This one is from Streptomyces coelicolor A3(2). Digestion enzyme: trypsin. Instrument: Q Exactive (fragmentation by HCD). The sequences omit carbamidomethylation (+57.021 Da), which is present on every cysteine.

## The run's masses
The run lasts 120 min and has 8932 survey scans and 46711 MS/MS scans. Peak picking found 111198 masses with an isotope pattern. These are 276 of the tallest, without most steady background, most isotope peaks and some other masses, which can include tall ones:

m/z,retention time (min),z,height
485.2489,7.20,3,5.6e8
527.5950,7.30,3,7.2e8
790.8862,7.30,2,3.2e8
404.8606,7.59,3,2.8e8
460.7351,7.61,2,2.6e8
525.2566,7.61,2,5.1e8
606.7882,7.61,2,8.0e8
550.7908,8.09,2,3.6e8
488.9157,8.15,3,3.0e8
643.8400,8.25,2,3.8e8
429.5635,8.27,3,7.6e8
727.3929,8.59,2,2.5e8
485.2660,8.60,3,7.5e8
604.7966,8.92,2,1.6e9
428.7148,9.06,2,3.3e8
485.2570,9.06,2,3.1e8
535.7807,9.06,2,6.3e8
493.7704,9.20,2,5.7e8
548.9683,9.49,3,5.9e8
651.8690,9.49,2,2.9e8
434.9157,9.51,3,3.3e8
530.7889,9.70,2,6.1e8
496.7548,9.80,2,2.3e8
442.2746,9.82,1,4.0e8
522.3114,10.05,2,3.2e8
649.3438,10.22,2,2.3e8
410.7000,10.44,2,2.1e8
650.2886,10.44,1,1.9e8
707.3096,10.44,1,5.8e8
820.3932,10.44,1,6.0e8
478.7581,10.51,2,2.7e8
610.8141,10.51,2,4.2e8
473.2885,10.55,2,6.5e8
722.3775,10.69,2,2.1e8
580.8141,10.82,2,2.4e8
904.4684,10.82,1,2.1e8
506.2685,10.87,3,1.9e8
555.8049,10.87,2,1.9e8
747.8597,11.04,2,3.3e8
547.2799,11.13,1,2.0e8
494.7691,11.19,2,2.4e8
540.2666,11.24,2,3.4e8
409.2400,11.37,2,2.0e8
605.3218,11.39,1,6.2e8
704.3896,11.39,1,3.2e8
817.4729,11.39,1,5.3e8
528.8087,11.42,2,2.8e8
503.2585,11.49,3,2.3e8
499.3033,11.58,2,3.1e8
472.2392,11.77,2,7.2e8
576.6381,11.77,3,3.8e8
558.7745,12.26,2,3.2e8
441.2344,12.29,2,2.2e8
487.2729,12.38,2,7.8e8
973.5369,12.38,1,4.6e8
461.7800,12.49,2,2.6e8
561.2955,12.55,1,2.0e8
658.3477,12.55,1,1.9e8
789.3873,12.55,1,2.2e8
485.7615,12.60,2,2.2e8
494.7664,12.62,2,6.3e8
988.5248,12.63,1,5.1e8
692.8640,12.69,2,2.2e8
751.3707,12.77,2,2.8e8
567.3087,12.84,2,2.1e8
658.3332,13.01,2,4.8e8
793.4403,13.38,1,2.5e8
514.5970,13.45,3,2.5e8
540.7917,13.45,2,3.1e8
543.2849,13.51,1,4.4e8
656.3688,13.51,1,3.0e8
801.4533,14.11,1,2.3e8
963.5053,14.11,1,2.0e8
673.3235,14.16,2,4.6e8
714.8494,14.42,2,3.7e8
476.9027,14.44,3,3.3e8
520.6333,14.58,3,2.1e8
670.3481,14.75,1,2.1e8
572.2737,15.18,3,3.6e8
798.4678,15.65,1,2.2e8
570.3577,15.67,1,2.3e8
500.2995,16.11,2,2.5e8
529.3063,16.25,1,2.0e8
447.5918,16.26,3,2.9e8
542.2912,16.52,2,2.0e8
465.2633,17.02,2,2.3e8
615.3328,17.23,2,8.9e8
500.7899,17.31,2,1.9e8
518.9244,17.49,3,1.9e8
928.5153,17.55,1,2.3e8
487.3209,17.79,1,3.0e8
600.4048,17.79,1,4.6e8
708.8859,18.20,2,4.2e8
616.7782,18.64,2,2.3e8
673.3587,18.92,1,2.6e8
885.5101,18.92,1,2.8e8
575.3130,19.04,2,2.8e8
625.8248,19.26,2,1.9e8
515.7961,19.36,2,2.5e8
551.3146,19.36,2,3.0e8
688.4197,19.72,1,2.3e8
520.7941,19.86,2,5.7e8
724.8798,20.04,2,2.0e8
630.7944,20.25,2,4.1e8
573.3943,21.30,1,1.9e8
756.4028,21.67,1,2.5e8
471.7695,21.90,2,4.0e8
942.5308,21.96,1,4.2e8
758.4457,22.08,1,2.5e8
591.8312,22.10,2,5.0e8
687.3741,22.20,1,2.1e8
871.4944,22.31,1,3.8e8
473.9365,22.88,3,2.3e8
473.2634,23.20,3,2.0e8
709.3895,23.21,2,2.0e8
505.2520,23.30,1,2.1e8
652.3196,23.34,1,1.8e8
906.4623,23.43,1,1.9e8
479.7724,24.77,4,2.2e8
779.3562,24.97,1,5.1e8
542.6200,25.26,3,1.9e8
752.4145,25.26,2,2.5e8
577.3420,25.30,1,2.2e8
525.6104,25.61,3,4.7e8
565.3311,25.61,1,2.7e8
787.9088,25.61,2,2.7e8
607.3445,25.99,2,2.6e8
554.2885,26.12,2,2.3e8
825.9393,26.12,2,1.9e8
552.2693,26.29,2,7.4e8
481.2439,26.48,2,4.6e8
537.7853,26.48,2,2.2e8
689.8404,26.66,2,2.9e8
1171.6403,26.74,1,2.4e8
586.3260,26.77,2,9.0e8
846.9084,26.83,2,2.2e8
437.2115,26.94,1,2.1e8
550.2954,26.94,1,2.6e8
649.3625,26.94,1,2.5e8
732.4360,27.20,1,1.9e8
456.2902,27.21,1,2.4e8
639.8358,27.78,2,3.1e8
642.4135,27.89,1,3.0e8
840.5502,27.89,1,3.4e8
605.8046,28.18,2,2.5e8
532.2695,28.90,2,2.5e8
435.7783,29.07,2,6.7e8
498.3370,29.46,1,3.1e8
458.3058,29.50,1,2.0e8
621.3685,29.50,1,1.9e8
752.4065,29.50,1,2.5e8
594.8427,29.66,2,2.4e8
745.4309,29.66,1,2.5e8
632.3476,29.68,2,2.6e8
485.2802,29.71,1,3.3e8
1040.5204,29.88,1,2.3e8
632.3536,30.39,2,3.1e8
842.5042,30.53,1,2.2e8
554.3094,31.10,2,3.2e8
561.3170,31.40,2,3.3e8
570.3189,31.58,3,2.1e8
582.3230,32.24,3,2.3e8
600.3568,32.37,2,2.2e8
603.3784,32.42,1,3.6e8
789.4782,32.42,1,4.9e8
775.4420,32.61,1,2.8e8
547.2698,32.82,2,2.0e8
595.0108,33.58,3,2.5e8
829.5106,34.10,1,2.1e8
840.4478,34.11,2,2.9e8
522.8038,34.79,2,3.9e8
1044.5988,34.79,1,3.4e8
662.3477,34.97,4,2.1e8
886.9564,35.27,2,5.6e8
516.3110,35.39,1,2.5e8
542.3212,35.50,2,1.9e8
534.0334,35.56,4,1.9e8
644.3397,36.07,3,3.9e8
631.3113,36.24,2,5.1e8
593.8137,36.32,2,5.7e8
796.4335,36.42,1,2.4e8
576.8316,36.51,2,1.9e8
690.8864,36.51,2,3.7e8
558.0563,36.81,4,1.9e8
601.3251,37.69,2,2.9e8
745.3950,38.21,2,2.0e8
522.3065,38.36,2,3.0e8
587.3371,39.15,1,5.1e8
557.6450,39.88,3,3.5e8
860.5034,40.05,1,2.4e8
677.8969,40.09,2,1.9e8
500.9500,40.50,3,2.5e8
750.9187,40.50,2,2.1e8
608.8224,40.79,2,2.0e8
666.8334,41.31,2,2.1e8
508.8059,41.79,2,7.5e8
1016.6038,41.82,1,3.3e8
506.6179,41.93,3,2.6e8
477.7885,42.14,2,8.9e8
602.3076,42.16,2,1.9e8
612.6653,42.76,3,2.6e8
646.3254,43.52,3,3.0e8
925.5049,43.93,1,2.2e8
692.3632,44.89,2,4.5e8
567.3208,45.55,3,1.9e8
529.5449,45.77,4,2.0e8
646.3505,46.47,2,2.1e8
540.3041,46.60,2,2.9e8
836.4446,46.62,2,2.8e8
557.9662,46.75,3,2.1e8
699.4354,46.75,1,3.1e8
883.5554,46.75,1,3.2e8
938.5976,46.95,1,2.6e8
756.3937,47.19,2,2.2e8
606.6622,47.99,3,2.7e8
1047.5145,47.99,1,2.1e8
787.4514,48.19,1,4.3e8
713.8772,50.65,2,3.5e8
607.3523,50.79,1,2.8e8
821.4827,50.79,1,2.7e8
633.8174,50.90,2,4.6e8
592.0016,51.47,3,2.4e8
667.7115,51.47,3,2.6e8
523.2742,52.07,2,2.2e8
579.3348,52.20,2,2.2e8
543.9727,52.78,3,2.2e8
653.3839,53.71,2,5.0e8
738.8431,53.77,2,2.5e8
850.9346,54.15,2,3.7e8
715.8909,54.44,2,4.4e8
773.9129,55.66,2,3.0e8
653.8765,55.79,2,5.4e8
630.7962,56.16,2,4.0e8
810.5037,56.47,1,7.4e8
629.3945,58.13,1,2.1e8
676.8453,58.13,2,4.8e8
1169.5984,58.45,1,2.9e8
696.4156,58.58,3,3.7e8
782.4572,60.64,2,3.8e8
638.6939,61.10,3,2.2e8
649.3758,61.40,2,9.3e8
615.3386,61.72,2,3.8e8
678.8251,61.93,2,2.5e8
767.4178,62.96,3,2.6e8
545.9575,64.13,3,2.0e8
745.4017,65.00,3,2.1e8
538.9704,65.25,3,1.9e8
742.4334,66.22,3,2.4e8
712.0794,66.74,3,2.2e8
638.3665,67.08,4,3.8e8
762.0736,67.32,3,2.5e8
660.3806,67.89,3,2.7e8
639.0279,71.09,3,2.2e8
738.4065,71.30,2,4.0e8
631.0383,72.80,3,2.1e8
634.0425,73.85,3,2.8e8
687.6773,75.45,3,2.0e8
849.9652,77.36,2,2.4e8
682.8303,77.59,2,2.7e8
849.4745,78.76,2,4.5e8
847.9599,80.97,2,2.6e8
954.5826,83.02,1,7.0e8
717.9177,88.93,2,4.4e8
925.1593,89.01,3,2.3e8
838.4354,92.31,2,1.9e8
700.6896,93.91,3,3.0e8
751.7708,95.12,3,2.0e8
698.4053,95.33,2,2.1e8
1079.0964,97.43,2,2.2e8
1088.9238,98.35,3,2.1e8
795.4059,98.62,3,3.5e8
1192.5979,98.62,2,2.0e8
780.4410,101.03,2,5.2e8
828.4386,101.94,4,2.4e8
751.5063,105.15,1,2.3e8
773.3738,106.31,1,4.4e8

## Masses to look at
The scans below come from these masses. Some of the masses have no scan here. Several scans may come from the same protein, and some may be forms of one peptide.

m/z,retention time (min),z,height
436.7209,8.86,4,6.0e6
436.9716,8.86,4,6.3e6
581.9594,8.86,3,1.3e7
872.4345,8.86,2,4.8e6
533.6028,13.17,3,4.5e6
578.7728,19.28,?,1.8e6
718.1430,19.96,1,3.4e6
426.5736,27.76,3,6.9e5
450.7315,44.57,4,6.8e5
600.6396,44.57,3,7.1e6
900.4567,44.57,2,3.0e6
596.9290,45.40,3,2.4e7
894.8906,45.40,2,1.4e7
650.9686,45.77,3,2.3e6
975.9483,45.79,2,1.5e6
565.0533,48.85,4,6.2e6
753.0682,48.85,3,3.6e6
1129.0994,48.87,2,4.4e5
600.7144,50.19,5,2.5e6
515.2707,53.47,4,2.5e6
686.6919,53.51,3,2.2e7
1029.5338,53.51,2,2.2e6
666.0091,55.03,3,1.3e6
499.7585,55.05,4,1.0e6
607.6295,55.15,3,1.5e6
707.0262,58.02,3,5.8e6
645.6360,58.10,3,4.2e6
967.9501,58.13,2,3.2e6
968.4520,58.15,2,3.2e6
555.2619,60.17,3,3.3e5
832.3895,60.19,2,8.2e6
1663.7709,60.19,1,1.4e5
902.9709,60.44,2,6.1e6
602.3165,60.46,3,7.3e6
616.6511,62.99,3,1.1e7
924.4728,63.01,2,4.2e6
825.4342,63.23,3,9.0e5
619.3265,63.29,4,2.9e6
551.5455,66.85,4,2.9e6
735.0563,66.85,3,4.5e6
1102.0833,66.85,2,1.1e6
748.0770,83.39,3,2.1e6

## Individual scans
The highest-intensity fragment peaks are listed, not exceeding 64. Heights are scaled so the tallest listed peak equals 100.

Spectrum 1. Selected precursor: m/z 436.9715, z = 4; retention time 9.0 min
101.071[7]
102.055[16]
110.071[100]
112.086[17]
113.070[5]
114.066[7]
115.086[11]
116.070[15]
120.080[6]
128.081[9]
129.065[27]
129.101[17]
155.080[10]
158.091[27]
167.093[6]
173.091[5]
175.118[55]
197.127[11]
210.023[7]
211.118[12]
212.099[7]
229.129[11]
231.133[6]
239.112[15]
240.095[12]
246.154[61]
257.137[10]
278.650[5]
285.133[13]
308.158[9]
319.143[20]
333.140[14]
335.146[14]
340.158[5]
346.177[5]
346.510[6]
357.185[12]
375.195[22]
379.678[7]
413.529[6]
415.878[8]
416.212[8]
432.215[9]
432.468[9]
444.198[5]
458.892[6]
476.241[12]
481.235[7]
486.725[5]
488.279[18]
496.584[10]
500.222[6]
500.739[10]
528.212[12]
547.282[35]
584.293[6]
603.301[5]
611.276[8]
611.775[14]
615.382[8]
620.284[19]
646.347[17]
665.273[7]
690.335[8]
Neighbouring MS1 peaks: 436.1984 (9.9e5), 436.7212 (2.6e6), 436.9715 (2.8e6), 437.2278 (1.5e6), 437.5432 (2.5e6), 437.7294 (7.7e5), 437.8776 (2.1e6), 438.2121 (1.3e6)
Peak annotations:
175.118	y1+ +R
246.154	y2+ +A
375.195	y3+ +E
488.279	y4+ +L
603.301	y5+ +D
690.335	y6+ +S
481.235	y8++ +RD
415.878	y10+++ +QR
458.892	y11+++ +E
496.584	y12+++ +I
158.091	y1-NH3+
357.185	y3-H2O+
239.112	b2-H2O+
240.095	b2-NH3+
620.284	b10-NH3++
101.071	a1+
229.129	a2+
432.215	p-H2O++++
432.468	p-NH3++++
102.055	immonium E
112.086	immonium R-NH3
416.212	y10+++ 13C
Assignment: QQIEQRRDSDLEAR at M+1 (confident)

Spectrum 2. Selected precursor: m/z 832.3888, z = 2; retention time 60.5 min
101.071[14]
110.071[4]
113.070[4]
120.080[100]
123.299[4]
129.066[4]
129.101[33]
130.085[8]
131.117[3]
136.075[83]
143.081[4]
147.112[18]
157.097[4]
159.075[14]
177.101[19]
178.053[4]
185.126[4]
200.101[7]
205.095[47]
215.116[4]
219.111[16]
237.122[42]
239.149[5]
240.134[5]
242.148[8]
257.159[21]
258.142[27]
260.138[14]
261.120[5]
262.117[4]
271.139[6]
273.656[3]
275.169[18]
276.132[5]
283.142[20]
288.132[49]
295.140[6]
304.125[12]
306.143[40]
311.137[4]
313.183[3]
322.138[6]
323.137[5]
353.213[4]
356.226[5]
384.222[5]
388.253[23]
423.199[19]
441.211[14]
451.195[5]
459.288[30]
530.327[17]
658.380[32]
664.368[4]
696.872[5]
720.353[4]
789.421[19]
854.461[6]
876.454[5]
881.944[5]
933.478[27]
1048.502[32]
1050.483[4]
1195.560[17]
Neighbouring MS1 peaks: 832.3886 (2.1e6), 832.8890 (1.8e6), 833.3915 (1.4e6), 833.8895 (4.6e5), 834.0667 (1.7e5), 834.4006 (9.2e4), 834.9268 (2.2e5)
Peak annotations:
147.112	y1+ +K
275.169	y2+ +Q
388.253	y3+ +L
459.288	y4+ +A
530.327	y5+ +A
658.380	y7+ +GA
789.421	y8+ +M
876.454	y9+ +S
933.478	y10+ +G
1048.502	y11+ +D
1195.560	y12+ +F
205.095	b2+ +FG
306.143	b3+ +T
129.101	y1-H2O+
130.085	y1-NH3+
257.159	y2-H2O+
258.142	y2-NH3+
288.132	b3-H2O+
451.195	b4-H2O+
177.101	a2+
129.066	int. GA
143.081	int. AA
159.075	int. GT
185.126	int. AL
200.101	int. GAA
242.148	int. LQ
271.139	int. GAAA
283.142	int. YF-CO
304.125	int. GTY-H2O
311.137	int. YF
313.183	int. ALQ
322.138	int. GTY
384.222	int. AALQ
101.071	immonium Q
120.080	immonium F
136.075	immonium Y
Assignment: FGTYFDGSMGAAALQK (confident)

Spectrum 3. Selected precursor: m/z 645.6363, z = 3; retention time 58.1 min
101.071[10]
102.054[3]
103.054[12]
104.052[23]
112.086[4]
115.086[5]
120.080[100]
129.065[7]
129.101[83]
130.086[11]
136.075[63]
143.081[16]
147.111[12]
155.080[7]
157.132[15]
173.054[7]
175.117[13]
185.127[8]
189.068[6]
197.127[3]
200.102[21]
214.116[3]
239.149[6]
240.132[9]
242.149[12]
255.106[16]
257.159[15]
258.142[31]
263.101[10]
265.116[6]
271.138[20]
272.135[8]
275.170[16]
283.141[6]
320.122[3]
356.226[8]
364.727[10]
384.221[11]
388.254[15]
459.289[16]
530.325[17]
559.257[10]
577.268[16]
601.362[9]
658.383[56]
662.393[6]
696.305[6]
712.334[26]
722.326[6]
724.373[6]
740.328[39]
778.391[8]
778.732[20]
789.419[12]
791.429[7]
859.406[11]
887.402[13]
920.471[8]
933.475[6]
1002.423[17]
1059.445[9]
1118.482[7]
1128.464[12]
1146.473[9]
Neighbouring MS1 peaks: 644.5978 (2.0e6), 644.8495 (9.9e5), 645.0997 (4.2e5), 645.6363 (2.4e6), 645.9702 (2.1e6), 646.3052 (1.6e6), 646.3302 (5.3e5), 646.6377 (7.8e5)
Against scan 2, this peptide measures about 271.12 Da heavier. Shared peaks include that scan's y1+, y2+, y3+, y4+, y5+, y7+, y8+ and y10+. Moved by the same mass: that scan's b3+ to 577.268 (b5+ here).
Peak annotations:
147.111	y1+ +K
275.170	y2+ +Q
388.254	y3+ +L
459.289	y4+ +A
530.325	y5+ +A
601.362	y6+ +A
658.383	y7+ +G
789.419	y8+ +M
933.475	y10+ +GS
272.135	b2+ +DR
577.268	b5+ +FGT
740.328	b6+ +Y
887.402	b7+ +F
1002.423	b8+ +D
1059.445	b9+ +G
1146.473	b10+ +S
129.101	y1-H2O+
130.086	y1-NH3+
257.159	y2-H2O+
258.142	y2-NH3+
255.106	b2-NH3+
559.257	b5-H2O+
722.326	b6-H2O+
1128.464	b10-H2O+
712.334	a6+
859.406	a7+
1118.482	a10+
115.086	int. AA-CO
129.065	int. GA
143.081	int. AA
157.132	int. AL-CO
173.054	int. DG
185.127	int. AL
189.068	int. MG
200.102	int. GAA
214.116	int. AAA
242.149	int. LQ
263.101	int. FD
265.116	int. TY
271.138	int. GAAA
320.122	int. FDG
384.221	int. AALQ
101.071	immonium Q
104.052	immonium M
112.086	immonium R-NH3
120.080	immonium F
136.075	immonium Y
Assignment: DRFGTYFDGSMGAAALQK (confident)

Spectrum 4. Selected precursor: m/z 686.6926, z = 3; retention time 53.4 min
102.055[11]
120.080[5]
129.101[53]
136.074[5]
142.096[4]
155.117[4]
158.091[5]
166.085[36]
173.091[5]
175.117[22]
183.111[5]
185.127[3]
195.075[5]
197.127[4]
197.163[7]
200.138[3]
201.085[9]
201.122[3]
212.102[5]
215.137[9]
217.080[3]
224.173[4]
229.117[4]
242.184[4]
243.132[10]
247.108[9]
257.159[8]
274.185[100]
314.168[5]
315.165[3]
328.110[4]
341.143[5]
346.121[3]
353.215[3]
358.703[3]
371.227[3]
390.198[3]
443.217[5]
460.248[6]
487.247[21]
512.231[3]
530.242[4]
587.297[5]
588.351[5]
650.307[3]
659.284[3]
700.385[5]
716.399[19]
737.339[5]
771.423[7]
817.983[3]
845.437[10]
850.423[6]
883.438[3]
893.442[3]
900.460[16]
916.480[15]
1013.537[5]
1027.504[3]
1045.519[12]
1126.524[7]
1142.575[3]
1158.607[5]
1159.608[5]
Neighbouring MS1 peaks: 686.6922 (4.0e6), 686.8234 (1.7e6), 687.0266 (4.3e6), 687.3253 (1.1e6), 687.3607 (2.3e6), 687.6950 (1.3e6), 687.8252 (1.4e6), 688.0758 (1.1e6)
Peak annotations:
175.117	y1+ +R
274.185	y2+ +V
460.248	y4+ +AD
716.399	y7+ +GAK
358.703	y7++
845.437	y8+ +E
916.480	y9+ +A
1045.519	y10+ +E
1158.607	y11+ +L
242.184	b2+ +KL
371.227	b3+ +E
587.297	b5+ +TD
700.385	b6+ +L
771.423	b7+ +A
900.460	b8+ +E
1013.537	b9+ +L
1142.575	b10+ +E
158.091	y1-NH3+
257.159	y2-NH3+
443.217	y4-NH3+
1027.504	y10-H2O+
224.173	b2-H2O+
353.215	b3-H2O+
883.438	b8-NH3+
173.091	int. AE-CO
185.127	int. LA
200.138	int. AK
201.085	int. AE
201.122	int. DL-CO
215.137	int. LE-CO
217.080	int. TD
229.117	int. DL
243.132	int. LE
314.168	int. LAE
315.165	int. KAD
328.110	int. ETD-H2O
346.121	int. ETD
102.055	immonium E
1159.608	y11+ 13C
Assignment: KLETDLAELEAEGAKADVR (confident)
Further peaks fit a co-eluting peptide: VM[Oxidation]FELSYPNEK [z=2] - b2+ 247.108, y3+ 390.198, y4+ 487.247, y5+ 650.307, y6+ 737.339, y7+ 850.423

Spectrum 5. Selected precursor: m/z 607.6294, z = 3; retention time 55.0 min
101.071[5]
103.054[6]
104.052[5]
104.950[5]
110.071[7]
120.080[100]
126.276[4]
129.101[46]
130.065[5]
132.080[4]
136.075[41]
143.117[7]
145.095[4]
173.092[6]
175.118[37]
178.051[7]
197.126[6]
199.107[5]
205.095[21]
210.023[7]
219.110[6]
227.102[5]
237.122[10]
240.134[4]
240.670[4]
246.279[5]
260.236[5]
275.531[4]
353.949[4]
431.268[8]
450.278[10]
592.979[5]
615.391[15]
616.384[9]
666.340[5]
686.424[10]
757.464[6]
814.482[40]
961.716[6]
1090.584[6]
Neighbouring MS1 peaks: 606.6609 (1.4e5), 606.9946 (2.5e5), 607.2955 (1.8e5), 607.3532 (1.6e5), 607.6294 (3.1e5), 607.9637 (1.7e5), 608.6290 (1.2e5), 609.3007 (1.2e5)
Peak annotations:
175.118	y1+ +R
431.268	y3+ +QK
615.391	y5+ +AL
686.424	y6+ +A
757.464	y7+ +A
814.482	y8+ +G
205.095	b2+ +FG
101.071	immonium Q
104.052	immonium M
120.080	immonium F
136.075	immonium Y
Assignment: FGTYFDGSMGAAALQKR at M+1 (probable)

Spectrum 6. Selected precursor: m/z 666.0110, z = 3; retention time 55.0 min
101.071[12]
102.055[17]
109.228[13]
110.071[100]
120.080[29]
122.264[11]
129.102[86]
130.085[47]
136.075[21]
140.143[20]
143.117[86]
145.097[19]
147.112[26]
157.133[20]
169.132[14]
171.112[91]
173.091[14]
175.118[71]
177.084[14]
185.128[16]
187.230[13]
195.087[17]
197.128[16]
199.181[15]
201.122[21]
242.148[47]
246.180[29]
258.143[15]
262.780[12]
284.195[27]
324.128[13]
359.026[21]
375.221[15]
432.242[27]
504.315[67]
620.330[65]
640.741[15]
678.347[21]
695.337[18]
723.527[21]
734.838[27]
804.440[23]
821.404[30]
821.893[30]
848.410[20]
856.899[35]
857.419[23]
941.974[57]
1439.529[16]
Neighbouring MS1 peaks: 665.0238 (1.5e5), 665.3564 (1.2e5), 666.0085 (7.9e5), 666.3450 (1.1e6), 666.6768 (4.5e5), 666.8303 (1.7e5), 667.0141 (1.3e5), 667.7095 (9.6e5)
Peak annotations:
147.112	y1+ +K
246.180	y2+ +V
375.221	y3+ +E
432.242	y4+ +G
620.330	y10++
821.404	y14++
941.974	y17++ +GLA
171.112	b2+ +IG
284.195	b3+ +L
129.102	y1-H2O+
130.085	y1-NH3+
848.410	y15-NH3++
143.117	a2+
145.097	int. AT-CO
157.133	int. LA-CO
173.091	int. AT
185.128	int. LA
195.087	int. HG
242.148	int. GLA
324.128	int. HGE
101.071	immonium Q
102.055	immonium E
110.071	immonium H
Assignment: IGLATADDIRQWSHGEVK (confident)

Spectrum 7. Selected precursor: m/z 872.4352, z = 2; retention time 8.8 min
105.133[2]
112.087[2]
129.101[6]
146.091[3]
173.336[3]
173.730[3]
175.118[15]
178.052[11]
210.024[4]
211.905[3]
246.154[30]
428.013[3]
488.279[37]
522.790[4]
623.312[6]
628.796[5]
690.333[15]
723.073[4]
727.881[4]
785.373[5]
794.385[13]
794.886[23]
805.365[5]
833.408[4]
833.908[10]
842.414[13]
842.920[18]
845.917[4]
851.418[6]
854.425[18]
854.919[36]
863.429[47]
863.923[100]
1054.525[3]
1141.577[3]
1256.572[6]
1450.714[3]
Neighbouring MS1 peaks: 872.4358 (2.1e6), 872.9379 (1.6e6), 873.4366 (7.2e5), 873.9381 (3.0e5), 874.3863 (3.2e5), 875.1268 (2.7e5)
Peak annotations:
175.118	y1+ +R
246.154	y2+ +A
488.279	y4+ +LE
690.333	y6+ +SD
805.365	y7+ +D
623.312	y10++ +QRR
1054.525	b8+
1141.577	b9+ +S
1256.572	b10+ +D
628.796	b10++
785.373	b13++ +LEA
863.429	p-H2O++
863.923	p-NH3++
112.087	immonium R-NH3
Assignment: QQIEQRRDSDLEAR (confident)

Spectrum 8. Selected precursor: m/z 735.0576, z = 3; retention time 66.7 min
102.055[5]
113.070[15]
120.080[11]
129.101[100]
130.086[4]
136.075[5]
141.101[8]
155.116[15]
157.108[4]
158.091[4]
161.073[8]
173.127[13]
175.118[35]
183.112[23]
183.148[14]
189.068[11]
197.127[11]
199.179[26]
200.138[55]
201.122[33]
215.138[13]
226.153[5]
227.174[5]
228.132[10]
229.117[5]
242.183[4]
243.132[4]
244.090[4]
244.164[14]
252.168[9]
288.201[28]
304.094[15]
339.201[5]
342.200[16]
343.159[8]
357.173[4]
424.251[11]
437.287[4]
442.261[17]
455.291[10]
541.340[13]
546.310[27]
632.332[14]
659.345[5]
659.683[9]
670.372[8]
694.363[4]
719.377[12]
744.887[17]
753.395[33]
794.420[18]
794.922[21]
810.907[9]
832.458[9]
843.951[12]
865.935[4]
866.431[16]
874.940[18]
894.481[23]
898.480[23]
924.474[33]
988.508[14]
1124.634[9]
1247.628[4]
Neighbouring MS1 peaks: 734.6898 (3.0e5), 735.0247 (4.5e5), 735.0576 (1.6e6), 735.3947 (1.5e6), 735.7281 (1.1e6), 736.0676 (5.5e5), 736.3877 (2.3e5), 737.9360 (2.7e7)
Peak annotations:
175.118	y1+ +R
288.201	y2+ +L
546.310	y8++
632.332	y10++ +GD
753.395	y12++ +LE
810.907	y13++ +D
874.940	y14++ +Q
924.474	y15++ +V
988.508	y16++ +K
659.345	y16+++
228.132	b2+ +NL
455.291	b4+ +KV
157.108	y1-H2O+
158.091	y1-NH3+
719.377	y5-NH3+
832.458	y6-NH3+
744.887	y12-NH3++
865.935	y14-H2O++
866.431	y14-NH3++
339.201	b3-NH3+
437.287	b4-H2O+
200.138	a2+
343.159	int. VQD
357.173	int. QDL
102.055	immonium E
136.075	immonium Y
659.683	y16+++ 13C
Assignment: NLKVQDLEGDELLYRELR (confident)

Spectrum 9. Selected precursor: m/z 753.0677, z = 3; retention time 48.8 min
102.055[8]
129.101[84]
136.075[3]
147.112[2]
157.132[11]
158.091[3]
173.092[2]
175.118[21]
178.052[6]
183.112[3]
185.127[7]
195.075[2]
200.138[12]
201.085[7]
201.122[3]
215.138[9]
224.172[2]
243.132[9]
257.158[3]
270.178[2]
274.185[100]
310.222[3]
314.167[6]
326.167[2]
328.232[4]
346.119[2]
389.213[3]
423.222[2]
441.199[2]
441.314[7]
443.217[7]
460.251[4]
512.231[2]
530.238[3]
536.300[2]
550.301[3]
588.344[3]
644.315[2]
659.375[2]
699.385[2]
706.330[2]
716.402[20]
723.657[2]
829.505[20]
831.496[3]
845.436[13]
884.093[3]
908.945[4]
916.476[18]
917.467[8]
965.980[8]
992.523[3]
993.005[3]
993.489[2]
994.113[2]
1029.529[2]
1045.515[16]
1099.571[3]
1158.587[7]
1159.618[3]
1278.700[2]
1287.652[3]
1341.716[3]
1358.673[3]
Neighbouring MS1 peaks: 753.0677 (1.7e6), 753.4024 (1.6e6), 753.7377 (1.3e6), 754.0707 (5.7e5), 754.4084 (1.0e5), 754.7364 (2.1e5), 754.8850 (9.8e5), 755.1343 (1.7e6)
Against scan 4, the neutral mass is about 199.13 Da heavier. The peaks in common include that scan's y1+, y2+, y4+, y7+, y8+, y9+, y10+ and y11+. Shifted by that mass: scan 4's b2+ to 441.314 (b4+ here), b8+ to 1099.571 (b10+ here), b10+ to 1341.716 (b12+ here).
Peak annotations:
175.118	y1+ +R
274.185	y2+ +V
389.213	y3+ +D
460.251	y4+ +A
588.344	y5+ +K
659.375	y6+ +A
716.402	y7+ +G
845.436	y8+ +E
423.222	y8++
916.476	y9+ +A
1045.515	y10+ +E
1158.587	y11+ +L
1287.652	y12+ +E
644.315	y12++
1358.673	y13+ +A
908.945	y17++
1029.529	y19++ +KL
200.138	b2+ +AK
328.232	b3+ +K
441.314	b4+ +L
1099.571	b10+
550.301	b10++
1341.716	b12+ +LE
992.523	b19++
158.091	y1-NH3+
257.158	y2-NH3+
443.217	y4-NH3+
699.385	y7-NH3+
183.112	b2-NH3+
310.222	b3-H2O+
157.132	int. LA-CO
173.092	int. AE-CO
185.127	int. LA
201.085	int. AE
215.138	int. LE-CO
243.132	int. LE
314.167	int. LAE
102.055	immonium E
Assignment: AKKLETDLAELEAEGAKADVR (confident)

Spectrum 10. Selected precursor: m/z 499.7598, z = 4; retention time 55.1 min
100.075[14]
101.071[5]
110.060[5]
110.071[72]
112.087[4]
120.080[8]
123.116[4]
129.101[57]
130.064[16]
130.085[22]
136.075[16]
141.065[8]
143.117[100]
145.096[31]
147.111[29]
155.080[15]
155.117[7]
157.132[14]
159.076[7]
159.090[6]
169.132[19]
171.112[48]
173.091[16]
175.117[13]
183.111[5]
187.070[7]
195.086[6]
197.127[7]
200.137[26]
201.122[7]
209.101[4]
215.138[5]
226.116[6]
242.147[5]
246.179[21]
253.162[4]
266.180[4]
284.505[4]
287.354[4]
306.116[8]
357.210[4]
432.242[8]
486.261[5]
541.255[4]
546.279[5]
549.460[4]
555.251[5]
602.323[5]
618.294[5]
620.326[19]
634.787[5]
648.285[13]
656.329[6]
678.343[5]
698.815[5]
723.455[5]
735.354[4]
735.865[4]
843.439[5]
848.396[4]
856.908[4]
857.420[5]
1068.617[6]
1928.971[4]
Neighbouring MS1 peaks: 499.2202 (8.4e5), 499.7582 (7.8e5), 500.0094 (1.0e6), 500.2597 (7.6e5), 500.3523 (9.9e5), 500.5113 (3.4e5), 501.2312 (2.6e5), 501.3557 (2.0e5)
The same neutral mass as scan 6, at another charge and at about the same time. Shared peaks include that scan's b2+, y1+, y2+, y4+ and y10++.
Peak annotations:
147.111	y1+ +K
246.179	y2+ +V
432.242	y4+ +GE
656.329	y6+ +SH
620.326	y10++
735.354	y12++ +DD
856.908	y15++ +ATA
171.112	b2+ +IG
129.101	y1-H2O+
130.085	y1-NH3+
357.210	y3-H2O+
848.396	y15-NH3++
266.180	b3-H2O+
143.117	a2+
145.096	int. AT-CO
155.080	int. AT-H2O
159.076	int. AD-CO
173.091	int. AT
187.070	int. AD
195.086	int. HG
242.147	int. GLA
101.071	immonium Q
110.071	immonium H
112.087	immonium R-NH3
159.090	immonium W
Assignment: IGLATADDIRQWSHGEVK (probable)

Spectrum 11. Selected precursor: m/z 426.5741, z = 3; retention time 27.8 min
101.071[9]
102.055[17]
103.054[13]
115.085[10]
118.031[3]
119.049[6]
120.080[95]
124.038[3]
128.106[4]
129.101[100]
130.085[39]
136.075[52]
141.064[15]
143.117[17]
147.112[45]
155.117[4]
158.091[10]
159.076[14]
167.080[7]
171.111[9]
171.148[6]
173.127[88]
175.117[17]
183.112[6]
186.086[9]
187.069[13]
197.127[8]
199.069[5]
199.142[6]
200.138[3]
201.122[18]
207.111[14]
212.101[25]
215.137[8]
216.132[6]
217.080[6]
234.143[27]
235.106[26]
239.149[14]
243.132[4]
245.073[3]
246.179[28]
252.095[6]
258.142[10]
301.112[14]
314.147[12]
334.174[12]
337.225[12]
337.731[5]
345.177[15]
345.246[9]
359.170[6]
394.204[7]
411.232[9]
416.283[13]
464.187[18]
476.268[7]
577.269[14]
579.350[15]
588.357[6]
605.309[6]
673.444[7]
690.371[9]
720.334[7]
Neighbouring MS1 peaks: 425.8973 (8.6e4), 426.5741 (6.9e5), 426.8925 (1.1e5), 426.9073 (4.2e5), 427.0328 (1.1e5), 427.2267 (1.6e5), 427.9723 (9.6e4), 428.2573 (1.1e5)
Peak annotations:
175.117	y1+ +R
464.187	y3+ +CE
577.269	y4+ +I
588.357	b5+
158.091	y1-NH3+
239.149	b2-NH3+
120.080	b2-NH3++
102.055	immonium E
Assignment: VRFKGIICER (probable)

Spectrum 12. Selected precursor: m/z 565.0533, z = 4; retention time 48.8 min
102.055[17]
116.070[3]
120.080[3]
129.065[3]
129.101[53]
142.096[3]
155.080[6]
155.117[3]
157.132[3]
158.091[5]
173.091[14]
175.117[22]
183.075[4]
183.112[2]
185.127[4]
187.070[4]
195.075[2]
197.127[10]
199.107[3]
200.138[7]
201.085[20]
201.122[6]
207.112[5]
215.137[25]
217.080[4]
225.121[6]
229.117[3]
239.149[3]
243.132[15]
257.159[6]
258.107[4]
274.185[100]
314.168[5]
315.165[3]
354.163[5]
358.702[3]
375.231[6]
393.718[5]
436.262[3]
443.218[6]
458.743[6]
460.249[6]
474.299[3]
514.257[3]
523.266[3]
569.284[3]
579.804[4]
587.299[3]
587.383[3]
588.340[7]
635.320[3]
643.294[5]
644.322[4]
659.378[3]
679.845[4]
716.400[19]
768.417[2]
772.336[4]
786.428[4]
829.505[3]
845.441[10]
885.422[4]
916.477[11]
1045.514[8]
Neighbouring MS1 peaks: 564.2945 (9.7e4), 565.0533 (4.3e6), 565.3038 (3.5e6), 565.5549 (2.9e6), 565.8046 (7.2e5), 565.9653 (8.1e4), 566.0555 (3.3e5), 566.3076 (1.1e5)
Same neutral mass as scan 9, at another charge and at about the same time. The peaks in common include that scan's y4+, y5+, y6+, y7+, y8+, y9+, y10+ and y12++.
Peak annotations:
175.117	y1+ +R
274.185	y2+ +V
460.249	y4+ +AD
588.340	y5+ +K
659.378	y6+ +A
716.400	y7+ +G
358.702	y7++
845.441	y8+ +E
916.477	y9+ +A
458.743	y9++
1045.514	y10+ +E
523.266	y10++
579.804	y11++ +L
644.322	y12++ +E
679.845	y13++ +A
200.138	b2+ +AK
786.428	b7+
393.718	b7++
158.091	y1-NH3+
257.159	y2-NH3+
443.218	y4-NH3+
514.257	y10-H2O++
635.320	y12-H2O++
183.112	b2-NH3+
768.417	b7-H2O+
129.065	int. GA
157.132	int. LA-CO
173.091	int. AE-CO
183.075	int. AE-H2O
185.127	int. LA
187.070	int. EG
201.085	int. AE
201.122	int. DL-CO
215.137	int. LE-CO
217.080	int. TD
225.121	int. LE-H2O
229.117	int. DL
243.132	int. LE
258.107	int. AEG
314.168	int. LAE
315.165	int. KAD
102.055	immonium E
Assignment: AKKLETDLAELEAEGAKADVR (confident)

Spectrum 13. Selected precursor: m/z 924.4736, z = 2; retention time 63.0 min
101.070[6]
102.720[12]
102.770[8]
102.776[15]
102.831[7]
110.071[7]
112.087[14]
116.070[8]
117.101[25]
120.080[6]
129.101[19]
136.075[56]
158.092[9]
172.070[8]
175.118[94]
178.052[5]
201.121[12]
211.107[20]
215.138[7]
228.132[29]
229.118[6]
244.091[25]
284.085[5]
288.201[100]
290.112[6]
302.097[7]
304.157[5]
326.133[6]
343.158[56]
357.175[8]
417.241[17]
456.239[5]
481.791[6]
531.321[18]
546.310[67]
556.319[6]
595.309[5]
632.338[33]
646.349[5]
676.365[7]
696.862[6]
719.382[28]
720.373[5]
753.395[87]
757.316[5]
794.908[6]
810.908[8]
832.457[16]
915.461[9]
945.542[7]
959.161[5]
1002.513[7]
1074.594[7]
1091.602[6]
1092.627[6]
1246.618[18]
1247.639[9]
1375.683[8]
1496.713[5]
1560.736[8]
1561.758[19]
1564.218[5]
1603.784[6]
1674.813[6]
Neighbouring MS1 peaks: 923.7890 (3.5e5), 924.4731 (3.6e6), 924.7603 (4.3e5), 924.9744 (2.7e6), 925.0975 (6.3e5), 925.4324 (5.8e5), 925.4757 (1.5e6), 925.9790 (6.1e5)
Compared with scan 8, the neutral mass is about 355.22 Da lighter. The peaks in common include that scan's y1+, y2+, y8++, y10++, y12++ and y13++.
Peak annotations:
175.118	y1+ +R
288.201	y2+ +L
417.241	y3+ +E
481.791	y7++
1091.602	y8+ +E
546.310	y8++
632.338	y10++ +GD
696.862	y11++ +E
753.395	y12++ +L
810.908	y13++ +D
228.132	b2+ +VQ
343.158	b3+ +D
456.239	b4+ +L
757.316	b7+ +EGD
1560.736	b13+
158.092	y1-NH3+
556.319	y4-NH3+
719.382	y5-NH3+
832.457	y6-NH3+
945.542	y7-NH3+
1074.594	y8-NH3+
595.309	y9-NH3++
1246.618	y10-NH3+
1375.683	y11-NH3+
1603.784	y13-NH3+
211.107	b2-NH3+
326.133	b3-NH3+
915.461	p-H2O++
201.121	int. DL-CO
229.118	int. DL
244.091	int. QD
284.085	int. EGD-H2O
302.097	int. EGD
357.175	int. QDL
101.070	immonium Q
112.087	immonium R-NH3
136.075	immonium Y
Assignment: VQDLEGDELLYRELR (confident)

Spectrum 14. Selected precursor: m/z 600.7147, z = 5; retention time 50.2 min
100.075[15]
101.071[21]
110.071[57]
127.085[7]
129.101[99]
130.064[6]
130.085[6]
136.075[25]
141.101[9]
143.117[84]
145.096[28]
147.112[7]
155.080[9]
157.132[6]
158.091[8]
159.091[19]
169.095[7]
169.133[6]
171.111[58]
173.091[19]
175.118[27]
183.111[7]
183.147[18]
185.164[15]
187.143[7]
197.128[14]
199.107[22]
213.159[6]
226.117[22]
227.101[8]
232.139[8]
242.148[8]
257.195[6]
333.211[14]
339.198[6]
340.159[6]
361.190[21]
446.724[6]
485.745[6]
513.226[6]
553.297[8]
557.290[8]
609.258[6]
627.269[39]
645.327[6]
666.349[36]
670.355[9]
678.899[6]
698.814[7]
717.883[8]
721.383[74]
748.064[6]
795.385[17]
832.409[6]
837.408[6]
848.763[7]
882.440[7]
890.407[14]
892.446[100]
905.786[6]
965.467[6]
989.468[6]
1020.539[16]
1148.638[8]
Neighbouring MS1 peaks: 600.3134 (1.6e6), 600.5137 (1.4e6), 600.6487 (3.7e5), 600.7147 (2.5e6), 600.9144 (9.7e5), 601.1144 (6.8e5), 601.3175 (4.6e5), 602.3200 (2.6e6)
Peak annotations:
175.118	y1+ +R
666.349	y5+
795.385	y6+ +E
892.446	y7+ +P
446.724	y7++
1020.539	y8+ +K
1148.638	y9+ +K
553.297	y14+++
171.111	b2+ +IG
158.091	y1-NH3+
143.117	a2+
145.096	int. AT-CO
155.080	int. AT-H2O
173.091	int. AT
199.107	int. PE-CO
227.101	int. PE
242.148	int. GLA
257.195	int. KK
101.071	immonium Q
110.071	immonium H
136.075	immonium Y
159.091	immonium W
Assignment: IGLATADDIRQWSHGEVKKPETINYR at M+2 (probable)

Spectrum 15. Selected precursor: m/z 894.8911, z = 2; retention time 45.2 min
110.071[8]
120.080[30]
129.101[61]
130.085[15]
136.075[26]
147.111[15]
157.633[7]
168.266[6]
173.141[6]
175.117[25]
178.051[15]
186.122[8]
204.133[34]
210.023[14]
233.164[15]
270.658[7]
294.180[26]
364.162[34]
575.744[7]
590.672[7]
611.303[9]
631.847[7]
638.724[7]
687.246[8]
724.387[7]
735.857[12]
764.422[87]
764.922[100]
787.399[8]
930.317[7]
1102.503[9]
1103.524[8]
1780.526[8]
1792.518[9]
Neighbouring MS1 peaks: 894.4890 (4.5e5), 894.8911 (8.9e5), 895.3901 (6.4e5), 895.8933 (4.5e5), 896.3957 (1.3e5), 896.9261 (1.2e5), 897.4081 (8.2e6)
Peak annotations:
147.111	y1+ +K
204.133	y2+ +G
364.162	y3+ +C
687.246	y5+ +CY
787.399	b7+
1102.503	b9+ +WE
129.101	y1-H2O+
130.085	y1-NH3+
186.122	y2-H2O+
233.164	a2+
120.080	immonium F
136.075	immonium Y
Assignment: IFGPTRDWECYCGK (probable)

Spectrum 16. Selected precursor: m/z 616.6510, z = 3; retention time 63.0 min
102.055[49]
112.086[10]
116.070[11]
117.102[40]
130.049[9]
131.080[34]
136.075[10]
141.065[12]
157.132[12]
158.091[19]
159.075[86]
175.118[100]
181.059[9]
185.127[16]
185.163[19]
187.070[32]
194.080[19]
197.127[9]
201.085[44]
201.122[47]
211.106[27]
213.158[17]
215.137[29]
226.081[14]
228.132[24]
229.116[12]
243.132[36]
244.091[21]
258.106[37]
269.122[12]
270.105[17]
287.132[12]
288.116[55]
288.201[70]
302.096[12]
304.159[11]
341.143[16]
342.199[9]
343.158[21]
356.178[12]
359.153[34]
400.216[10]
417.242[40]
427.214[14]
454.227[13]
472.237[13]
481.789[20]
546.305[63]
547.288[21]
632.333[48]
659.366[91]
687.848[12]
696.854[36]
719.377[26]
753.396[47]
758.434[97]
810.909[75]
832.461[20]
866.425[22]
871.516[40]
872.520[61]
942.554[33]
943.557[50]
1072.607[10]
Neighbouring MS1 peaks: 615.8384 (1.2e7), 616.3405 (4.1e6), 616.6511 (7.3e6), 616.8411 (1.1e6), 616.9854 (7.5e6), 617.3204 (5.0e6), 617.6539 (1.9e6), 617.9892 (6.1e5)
Same neutral mass as scan 13, at another charge and at about the same time. The peaks in common include scan 13's y2+, y3+, y7++, y8++, y10++, y11++, y12++ and y13++.
Peak annotations:
175.118	y1+ +R
288.201	y2+ +L
417.242	y3+ +E
481.789	y7++
546.305	y8++ +E
632.333	y10++ +GD
696.854	y11++ +E
753.396	y12++ +L
810.909	y13++ +D
228.132	b2+ +VQ
343.158	b3+ +D
158.091	y1-NH3+
400.216	y3-NH3+
719.377	y5-NH3+
832.461	y6-NH3+
687.848	y11-H2O++
866.425	y14-NH3++
211.106	b2-NH3+
302.096	int. EGD
102.055	immonium E
112.086	immonium R-NH3
136.075	immonium Y
Assignment: VQDLEGDELLYRELR (confident)
Further peaks fit a co-eluting peptide: TGEALVIELER [z=2] - b2+ 159.075, b3+ 288.116, y2+ 304.159, b4+ 359.153, b5+ 472.237, y5+ 659.366, y6+ 758.434, y7+ 871.516, y8+ 942.554

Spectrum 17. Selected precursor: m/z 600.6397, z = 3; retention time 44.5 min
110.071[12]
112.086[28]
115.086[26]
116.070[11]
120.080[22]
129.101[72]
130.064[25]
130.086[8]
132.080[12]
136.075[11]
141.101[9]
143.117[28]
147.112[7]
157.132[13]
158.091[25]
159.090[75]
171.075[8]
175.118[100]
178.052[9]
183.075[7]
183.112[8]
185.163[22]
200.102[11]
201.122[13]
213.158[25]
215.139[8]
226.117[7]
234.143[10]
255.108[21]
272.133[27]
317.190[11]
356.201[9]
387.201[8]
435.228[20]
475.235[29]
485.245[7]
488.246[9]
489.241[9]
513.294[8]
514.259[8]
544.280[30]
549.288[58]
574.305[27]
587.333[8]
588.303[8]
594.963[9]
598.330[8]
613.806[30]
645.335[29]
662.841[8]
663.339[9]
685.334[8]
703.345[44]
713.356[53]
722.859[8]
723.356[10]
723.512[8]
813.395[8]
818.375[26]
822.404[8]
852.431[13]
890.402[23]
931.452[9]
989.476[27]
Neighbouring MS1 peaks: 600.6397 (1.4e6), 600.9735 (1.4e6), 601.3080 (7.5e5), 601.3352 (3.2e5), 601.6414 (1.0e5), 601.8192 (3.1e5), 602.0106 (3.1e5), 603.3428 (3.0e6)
Peak annotations:
175.118	y1+ +R
475.235	y3+ +WN
574.305	y4+ +V
703.345	y5+ +E
818.375	y6+ +D
931.452	y7+ +L
544.280	y8++ +R
722.859	y11++ +EID
200.102	b2+ +AQ
356.201	b3+ +R
485.245	b4+ +E
598.330	b5+ +I
713.356	b6+ +D
435.228	b7++ +R
549.288	b9++ +LD
613.806	b10++ +E
663.339	b11++ +V
813.395	b13++ +WN
158.091	y1-NH3+
272.133	y2-NH3+
685.334	y5-H2O+
183.075	b2-NH3+
852.431	b7-NH3+
594.963	p-NH3+++
514.259	int. REID
112.086	immonium R-NH3
159.090	immonium W
723.356	y11++ 13C
Assignment: AQREIDRLDEVWNR (confident)
Further peaks fit a co-eluting peptide: IVVNMGVGDAAR [z=2] - b2+ 213.158, y3+ 317.190, y5+ 489.241, y6+ 588.303, y9+ 890.402, y10+ 989.476

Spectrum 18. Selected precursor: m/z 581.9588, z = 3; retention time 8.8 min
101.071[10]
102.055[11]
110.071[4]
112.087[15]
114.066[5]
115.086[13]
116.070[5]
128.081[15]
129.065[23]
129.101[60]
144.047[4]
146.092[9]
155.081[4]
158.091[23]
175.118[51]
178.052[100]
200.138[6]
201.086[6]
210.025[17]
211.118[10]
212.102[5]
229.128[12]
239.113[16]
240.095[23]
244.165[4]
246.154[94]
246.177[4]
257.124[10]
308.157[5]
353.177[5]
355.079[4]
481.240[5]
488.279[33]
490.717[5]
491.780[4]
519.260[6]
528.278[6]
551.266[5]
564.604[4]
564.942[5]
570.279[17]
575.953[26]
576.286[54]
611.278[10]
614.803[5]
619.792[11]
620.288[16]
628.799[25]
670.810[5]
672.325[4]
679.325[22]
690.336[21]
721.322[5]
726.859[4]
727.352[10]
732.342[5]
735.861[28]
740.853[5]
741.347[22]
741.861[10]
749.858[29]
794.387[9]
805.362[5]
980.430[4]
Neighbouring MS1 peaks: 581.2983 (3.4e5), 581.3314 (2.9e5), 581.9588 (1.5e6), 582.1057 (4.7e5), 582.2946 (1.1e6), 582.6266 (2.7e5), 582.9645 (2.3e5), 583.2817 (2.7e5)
The same neutral mass as scan 7, in a different charge state and at about the same time. The peaks in common include scan 7's b10++, y1+, y2+, y4+, y6+ and y7+.
Peak annotations:
175.118	y1+ +R
246.154	y2+ +A
488.279	y4+ +LE
690.336	y6+ +SD
805.362	y7+ +D
257.124	b2+ +QQ
628.799	b10++
749.858	b12++ +LE
158.091	y1-NH3+
672.325	y6-H2O+
614.803	y10-NH3++
679.325	y11-NH3++
735.861	y12-NH3++
239.113	b2-H2O+
240.095	b2-NH3+
353.177	b3-NH3+
519.260	b8-NH3++
619.792	b10-H2O++
620.288	b10-NH3++
740.853	b12-H2O++
741.347	b12-NH3++
101.071	a1+
229.128	a2+
575.953	p-H2O+++
576.286	p-NH3+++
201.086	int. EA
102.055	immonium E
112.087	immonium R-NH3
Assignment: QQIEQRRDSDLEAR (confident)

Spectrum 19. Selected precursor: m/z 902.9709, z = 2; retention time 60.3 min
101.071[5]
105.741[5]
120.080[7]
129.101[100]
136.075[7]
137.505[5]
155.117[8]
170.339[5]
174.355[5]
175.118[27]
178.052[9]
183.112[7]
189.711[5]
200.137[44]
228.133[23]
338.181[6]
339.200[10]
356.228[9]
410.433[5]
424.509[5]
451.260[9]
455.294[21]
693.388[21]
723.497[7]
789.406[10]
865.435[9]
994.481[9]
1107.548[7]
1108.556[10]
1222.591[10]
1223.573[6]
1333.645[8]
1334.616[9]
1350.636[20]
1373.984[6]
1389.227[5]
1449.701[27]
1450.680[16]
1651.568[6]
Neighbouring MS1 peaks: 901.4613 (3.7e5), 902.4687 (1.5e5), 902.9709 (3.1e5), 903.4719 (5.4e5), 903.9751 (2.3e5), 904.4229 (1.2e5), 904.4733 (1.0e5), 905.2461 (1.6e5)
Against scan 8, the neutral mass is about 398.22 Da lighter. The peaks in common include scan 8's b2+, b4+ and y1+. Shifted by that mass, divided by the ion's charge: scan 8's y16++ to 789.406 (y13++ here).
Peak annotations:
175.118	y1+ +R
338.181	y2+ +Y
451.260	y3+ +L
693.388	y5+ +EL
865.435	y7+ +GD
994.481	y8+ +E
1107.548	y9+ +L
1222.591	y10+ +D
1350.636	y11+ +Q
1449.701	y12+ +V
789.406	y13++ +K
228.133	b2+ +NL
356.228	b3+ +K
455.294	b4+ +V
1333.645	y11-NH3+
339.200	b3-NH3+
1223.573	b11-H2O+
200.137	a2+
101.071	immonium Q
136.075	immonium Y
1108.556	y9+ 13C
Assignment: NLKVQDLEGDELLYR (confident)

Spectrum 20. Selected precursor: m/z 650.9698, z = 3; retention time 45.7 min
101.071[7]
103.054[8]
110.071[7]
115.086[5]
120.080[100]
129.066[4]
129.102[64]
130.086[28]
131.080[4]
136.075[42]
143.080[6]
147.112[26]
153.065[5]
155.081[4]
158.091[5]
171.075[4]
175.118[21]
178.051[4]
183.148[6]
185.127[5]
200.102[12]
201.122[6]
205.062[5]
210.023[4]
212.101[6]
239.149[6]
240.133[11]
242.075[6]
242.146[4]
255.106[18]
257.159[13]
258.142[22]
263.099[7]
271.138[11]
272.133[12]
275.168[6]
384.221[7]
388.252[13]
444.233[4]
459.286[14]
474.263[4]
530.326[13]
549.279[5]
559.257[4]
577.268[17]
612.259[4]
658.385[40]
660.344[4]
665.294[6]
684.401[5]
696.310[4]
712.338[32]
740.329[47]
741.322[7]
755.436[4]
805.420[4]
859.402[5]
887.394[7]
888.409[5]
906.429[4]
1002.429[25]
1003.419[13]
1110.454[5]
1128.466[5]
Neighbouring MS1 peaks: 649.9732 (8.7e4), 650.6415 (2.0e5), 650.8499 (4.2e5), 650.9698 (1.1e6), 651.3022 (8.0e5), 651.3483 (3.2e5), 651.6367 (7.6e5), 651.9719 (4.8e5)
Compared with scan 3, the neutral mass is about 16.00 Da heavier. Recurring here: that scan's b7+, b8+, y1+, y2+, y3+, y4+, y5+ and y7+. Shifted by that mass: that scan's y8+ to 805.420.
Peak annotations:
147.112	y1+ +K
275.168	y2+ +Q
388.252	y3+ +L
459.286	y4+ +A
530.326	y5+ +A
658.385	y7+ +GA
805.420	y8+ +M[Oxidation]
272.133	b2+ +DR
577.268	b5+ +FGT
740.329	b6+ +Y
887.394	b7+ +F
1002.429	b8+ +D
129.102	y1-H2O+
130.086	y1-NH3+
257.159	y2-H2O+
258.142	y2-NH3+
255.106	b2-NH3+
559.257	b5-H2O+
1128.466	b10-H2O+
712.338	a6+
859.402	a7+
115.086	int. AA-CO
129.066	int. GA
143.080	int. AA
185.127	int. AL
200.102	int. GAA
205.062	int. M[Oxidation]G
242.146	int. LQ
263.099	int. FD
271.138	int. GAAA
384.221	int. AALQ
101.071	immonium Q
120.080	immonium F
136.075	immonium Y
Assignment: DRFGTYFDGSM[Oxidation]GAAALQK (confident)

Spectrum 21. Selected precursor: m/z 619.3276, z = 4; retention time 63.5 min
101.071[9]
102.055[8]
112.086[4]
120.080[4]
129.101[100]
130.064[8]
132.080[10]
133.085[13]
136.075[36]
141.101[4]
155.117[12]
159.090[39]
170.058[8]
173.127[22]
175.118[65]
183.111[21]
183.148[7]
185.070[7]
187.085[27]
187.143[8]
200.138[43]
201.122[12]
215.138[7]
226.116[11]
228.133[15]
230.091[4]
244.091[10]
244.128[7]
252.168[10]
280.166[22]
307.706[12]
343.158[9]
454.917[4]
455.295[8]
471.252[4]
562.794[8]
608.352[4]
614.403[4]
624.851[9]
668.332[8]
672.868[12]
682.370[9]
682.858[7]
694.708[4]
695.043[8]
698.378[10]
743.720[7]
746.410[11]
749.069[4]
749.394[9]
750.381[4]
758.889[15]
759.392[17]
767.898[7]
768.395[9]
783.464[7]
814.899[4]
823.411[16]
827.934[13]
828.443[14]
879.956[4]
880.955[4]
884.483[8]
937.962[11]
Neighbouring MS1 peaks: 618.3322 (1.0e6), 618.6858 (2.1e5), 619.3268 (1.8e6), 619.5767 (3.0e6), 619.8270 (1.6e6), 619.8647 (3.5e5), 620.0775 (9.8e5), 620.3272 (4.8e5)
Compared with scan 8, the neutral mass is about 271.13 Da heavier. The peaks in common include scan 8's b2+, b4+ and y1+. Moved by the same mass, divided by the ion's charge: that scan's y10++ to 767.898 (y12++ here).
Peak annotations:
175.118	y1+ +R
280.166	y4++ +LRD
454.917	y10+++
767.898	y12++ +GD
228.133	b2+ +NL
455.295	b4+ +KV
698.378	b6+ +QD
608.352	y9-H2O++
672.868	y10-H2O++
758.889	y12-H2O++
759.392	y12-NH3++
823.411	y13-H2O++
879.956	y14-H2O++
937.962	y15-NH3++
200.138	a2+
343.158	int. VQD
471.252	int. KVQD
101.071	immonium Q
102.055	immonium E
112.086	immonium R-NH3
136.075	immonium Y
768.395	y12++ 13C
Assignment: NLKVQDLEGDELLYRELRDR (probable)

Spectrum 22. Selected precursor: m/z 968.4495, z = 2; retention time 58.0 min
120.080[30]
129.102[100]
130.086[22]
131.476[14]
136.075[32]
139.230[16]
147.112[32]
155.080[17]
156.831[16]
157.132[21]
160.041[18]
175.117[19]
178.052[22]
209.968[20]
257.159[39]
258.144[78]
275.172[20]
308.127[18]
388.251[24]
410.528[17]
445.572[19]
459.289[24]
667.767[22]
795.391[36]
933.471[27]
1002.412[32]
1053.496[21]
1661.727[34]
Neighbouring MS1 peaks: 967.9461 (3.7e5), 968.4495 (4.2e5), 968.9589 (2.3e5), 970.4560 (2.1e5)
Peak annotations:
147.112	y1+ +K
275.172	y2+ +Q
388.251	y3+ +L
459.289	y4+ +A
933.471	y10+
1002.412	b8+
667.767	b12++
129.102	y1-H2O+
130.086	y1-NH3+
257.159	y2-H2O+
258.144	y2-NH3+
120.080	immonium F
136.075	immonium Y
Assignment: DRFGTYFDGSMGAAALQK at M+1 (probable)

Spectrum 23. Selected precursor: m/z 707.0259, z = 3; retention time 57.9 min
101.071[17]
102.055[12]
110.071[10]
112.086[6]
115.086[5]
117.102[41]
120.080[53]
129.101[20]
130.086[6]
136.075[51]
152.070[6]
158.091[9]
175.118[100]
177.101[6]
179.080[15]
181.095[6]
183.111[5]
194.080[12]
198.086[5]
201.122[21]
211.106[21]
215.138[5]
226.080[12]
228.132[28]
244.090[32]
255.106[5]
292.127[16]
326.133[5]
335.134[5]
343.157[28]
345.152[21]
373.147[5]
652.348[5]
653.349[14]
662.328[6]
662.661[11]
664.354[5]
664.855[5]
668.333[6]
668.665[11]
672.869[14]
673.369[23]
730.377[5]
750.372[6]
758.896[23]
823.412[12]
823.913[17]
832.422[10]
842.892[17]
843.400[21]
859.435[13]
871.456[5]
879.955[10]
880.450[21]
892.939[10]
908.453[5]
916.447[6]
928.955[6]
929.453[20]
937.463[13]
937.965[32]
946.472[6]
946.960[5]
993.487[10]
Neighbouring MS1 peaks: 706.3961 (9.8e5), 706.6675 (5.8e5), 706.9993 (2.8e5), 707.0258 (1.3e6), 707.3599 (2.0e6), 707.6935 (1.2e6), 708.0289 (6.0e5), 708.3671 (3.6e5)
Compared with scan 13, this peptide measures about 271.12 Da heavier. The peaks in common include that scan's b2+, b3+ and y1+. Moved by the same mass, divided by the ion's charge: scan 13's y11++ to 832.422 (y13++ here), y13++ to 946.472 (y15++ here).
Peak annotations:
175.118	y1+ +R
832.422	y13++
946.472	y15++ +DL
228.132	b2+ +VQ
343.157	b3+ +D
158.091	y1-NH3+
672.869	y10-H2O++
673.369	y10-NH3++
730.377	y11-H2O++
758.896	y12-H2O++
823.412	y13-H2O++
823.913	y13-NH3++
879.955	y14-H2O++
880.450	y14-NH3++
937.463	y15-H2O++
937.965	y15-NH3++
211.106	b2-NH3+
326.133	b3-NH3+
244.090	int. QD
101.071	immonium Q
102.055	immonium E
112.086	immonium R-NH3
136.075	immonium Y
Assignment: VQDLEGDELLYRELRDR (possible)

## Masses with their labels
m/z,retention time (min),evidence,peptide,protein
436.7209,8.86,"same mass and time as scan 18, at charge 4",QQIEQRRDSDLEAR,rpoC
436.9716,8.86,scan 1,QQIEQRRDSDLEAR at M+1,rpoC
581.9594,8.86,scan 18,QQIEQRRDSDLEAR,rpoC
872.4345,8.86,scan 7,QQIEQRRDSDLEAR,rpoC
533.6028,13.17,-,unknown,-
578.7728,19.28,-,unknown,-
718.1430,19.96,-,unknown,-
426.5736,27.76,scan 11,VRFKGIICER,rpoC
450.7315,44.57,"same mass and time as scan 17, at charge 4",AQREIDRLDEVWNR,rpoC
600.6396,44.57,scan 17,AQREIDRLDEVWNR,rpoC
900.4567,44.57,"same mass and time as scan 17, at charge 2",AQREIDRLDEVWNR,rpoC
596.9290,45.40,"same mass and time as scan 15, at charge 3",IFGPTRDWECYCGK,rpoC
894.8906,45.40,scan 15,IFGPTRDWECYCGK,rpoC
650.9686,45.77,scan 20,DRFGTYFDGSM[Oxidation]GAAALQK,rpoC
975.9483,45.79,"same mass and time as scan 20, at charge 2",DRFGTYFDGSM[Oxidation]GAAALQK,rpoC
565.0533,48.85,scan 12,AKKLETDLAELEAEGAKADVR,rpoC
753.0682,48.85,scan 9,AKKLETDLAELEAEGAKADVR,rpoC
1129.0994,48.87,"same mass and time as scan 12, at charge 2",AKKLETDLAELEAEGAKADVR,rpoC
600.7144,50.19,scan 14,IGLATADDIRQWSHGEVKKPETINYR at M+2,rpoC
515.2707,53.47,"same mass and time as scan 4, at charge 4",KLETDLAELEAEGAKADVR,rpoC
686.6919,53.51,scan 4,KLETDLAELEAEGAKADVR,rpoC
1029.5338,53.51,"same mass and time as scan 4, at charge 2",KLETDLAELEAEGAKADVR,rpoC
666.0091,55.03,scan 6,IGLATADDIRQWSHGEVK,rpoC
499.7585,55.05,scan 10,IGLATADDIRQWSHGEVK,rpoC
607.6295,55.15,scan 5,FGTYFDGSMGAAALQKR at M+1,rpoC
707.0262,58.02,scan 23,VQDLEGDELLYRELRDR (uncertain),"rpoC, if the peptide is right"
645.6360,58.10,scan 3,DRFGTYFDGSMGAAALQK,rpoC
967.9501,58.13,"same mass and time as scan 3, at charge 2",DRFGTYFDGSMGAAALQK,rpoC
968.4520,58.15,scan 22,DRFGTYFDGSMGAAALQK at M+1,rpoC
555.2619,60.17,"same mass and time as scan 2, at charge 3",FGTYFDGSMGAAALQK,rpoC
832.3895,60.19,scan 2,FGTYFDGSMGAAALQK,rpoC
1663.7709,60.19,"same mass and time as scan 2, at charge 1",FGTYFDGSMGAAALQK,rpoC
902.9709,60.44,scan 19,NLKVQDLEGDELLYR,rpoC
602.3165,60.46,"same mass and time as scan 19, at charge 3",NLKVQDLEGDELLYR,rpoC
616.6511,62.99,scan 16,VQDLEGDELLYRELR,rpoC
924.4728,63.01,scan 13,VQDLEGDELLYRELR,rpoC
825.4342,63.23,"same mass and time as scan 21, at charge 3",NLKVQDLEGDELLYRELRDR,rpoC
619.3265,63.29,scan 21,NLKVQDLEGDELLYRELRDR,rpoC
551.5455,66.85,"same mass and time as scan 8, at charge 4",NLKVQDLEGDELLYRELR,rpoC
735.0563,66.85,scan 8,NLKVQDLEGDELLYRELR,rpoC
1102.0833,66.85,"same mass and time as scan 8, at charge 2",NLKVQDLEGDELLYRELR,rpoC
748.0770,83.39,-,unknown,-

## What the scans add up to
- Scans 1, 2, 3, 4, 5, 6, 7, 8, 9, 10, 11, 12, 13, 14, 15, 16, 17, 18, 19, 20, 21 and 22: 15 peptides of DNA-directed RNA polymerase subunit beta' (rpoC, Q8CJT1). These scans cover residues 12-37, 51-64, 68-77, 160-194, 212-225 and 228-264 of its 1299 residues. Scan 23 may belong here too.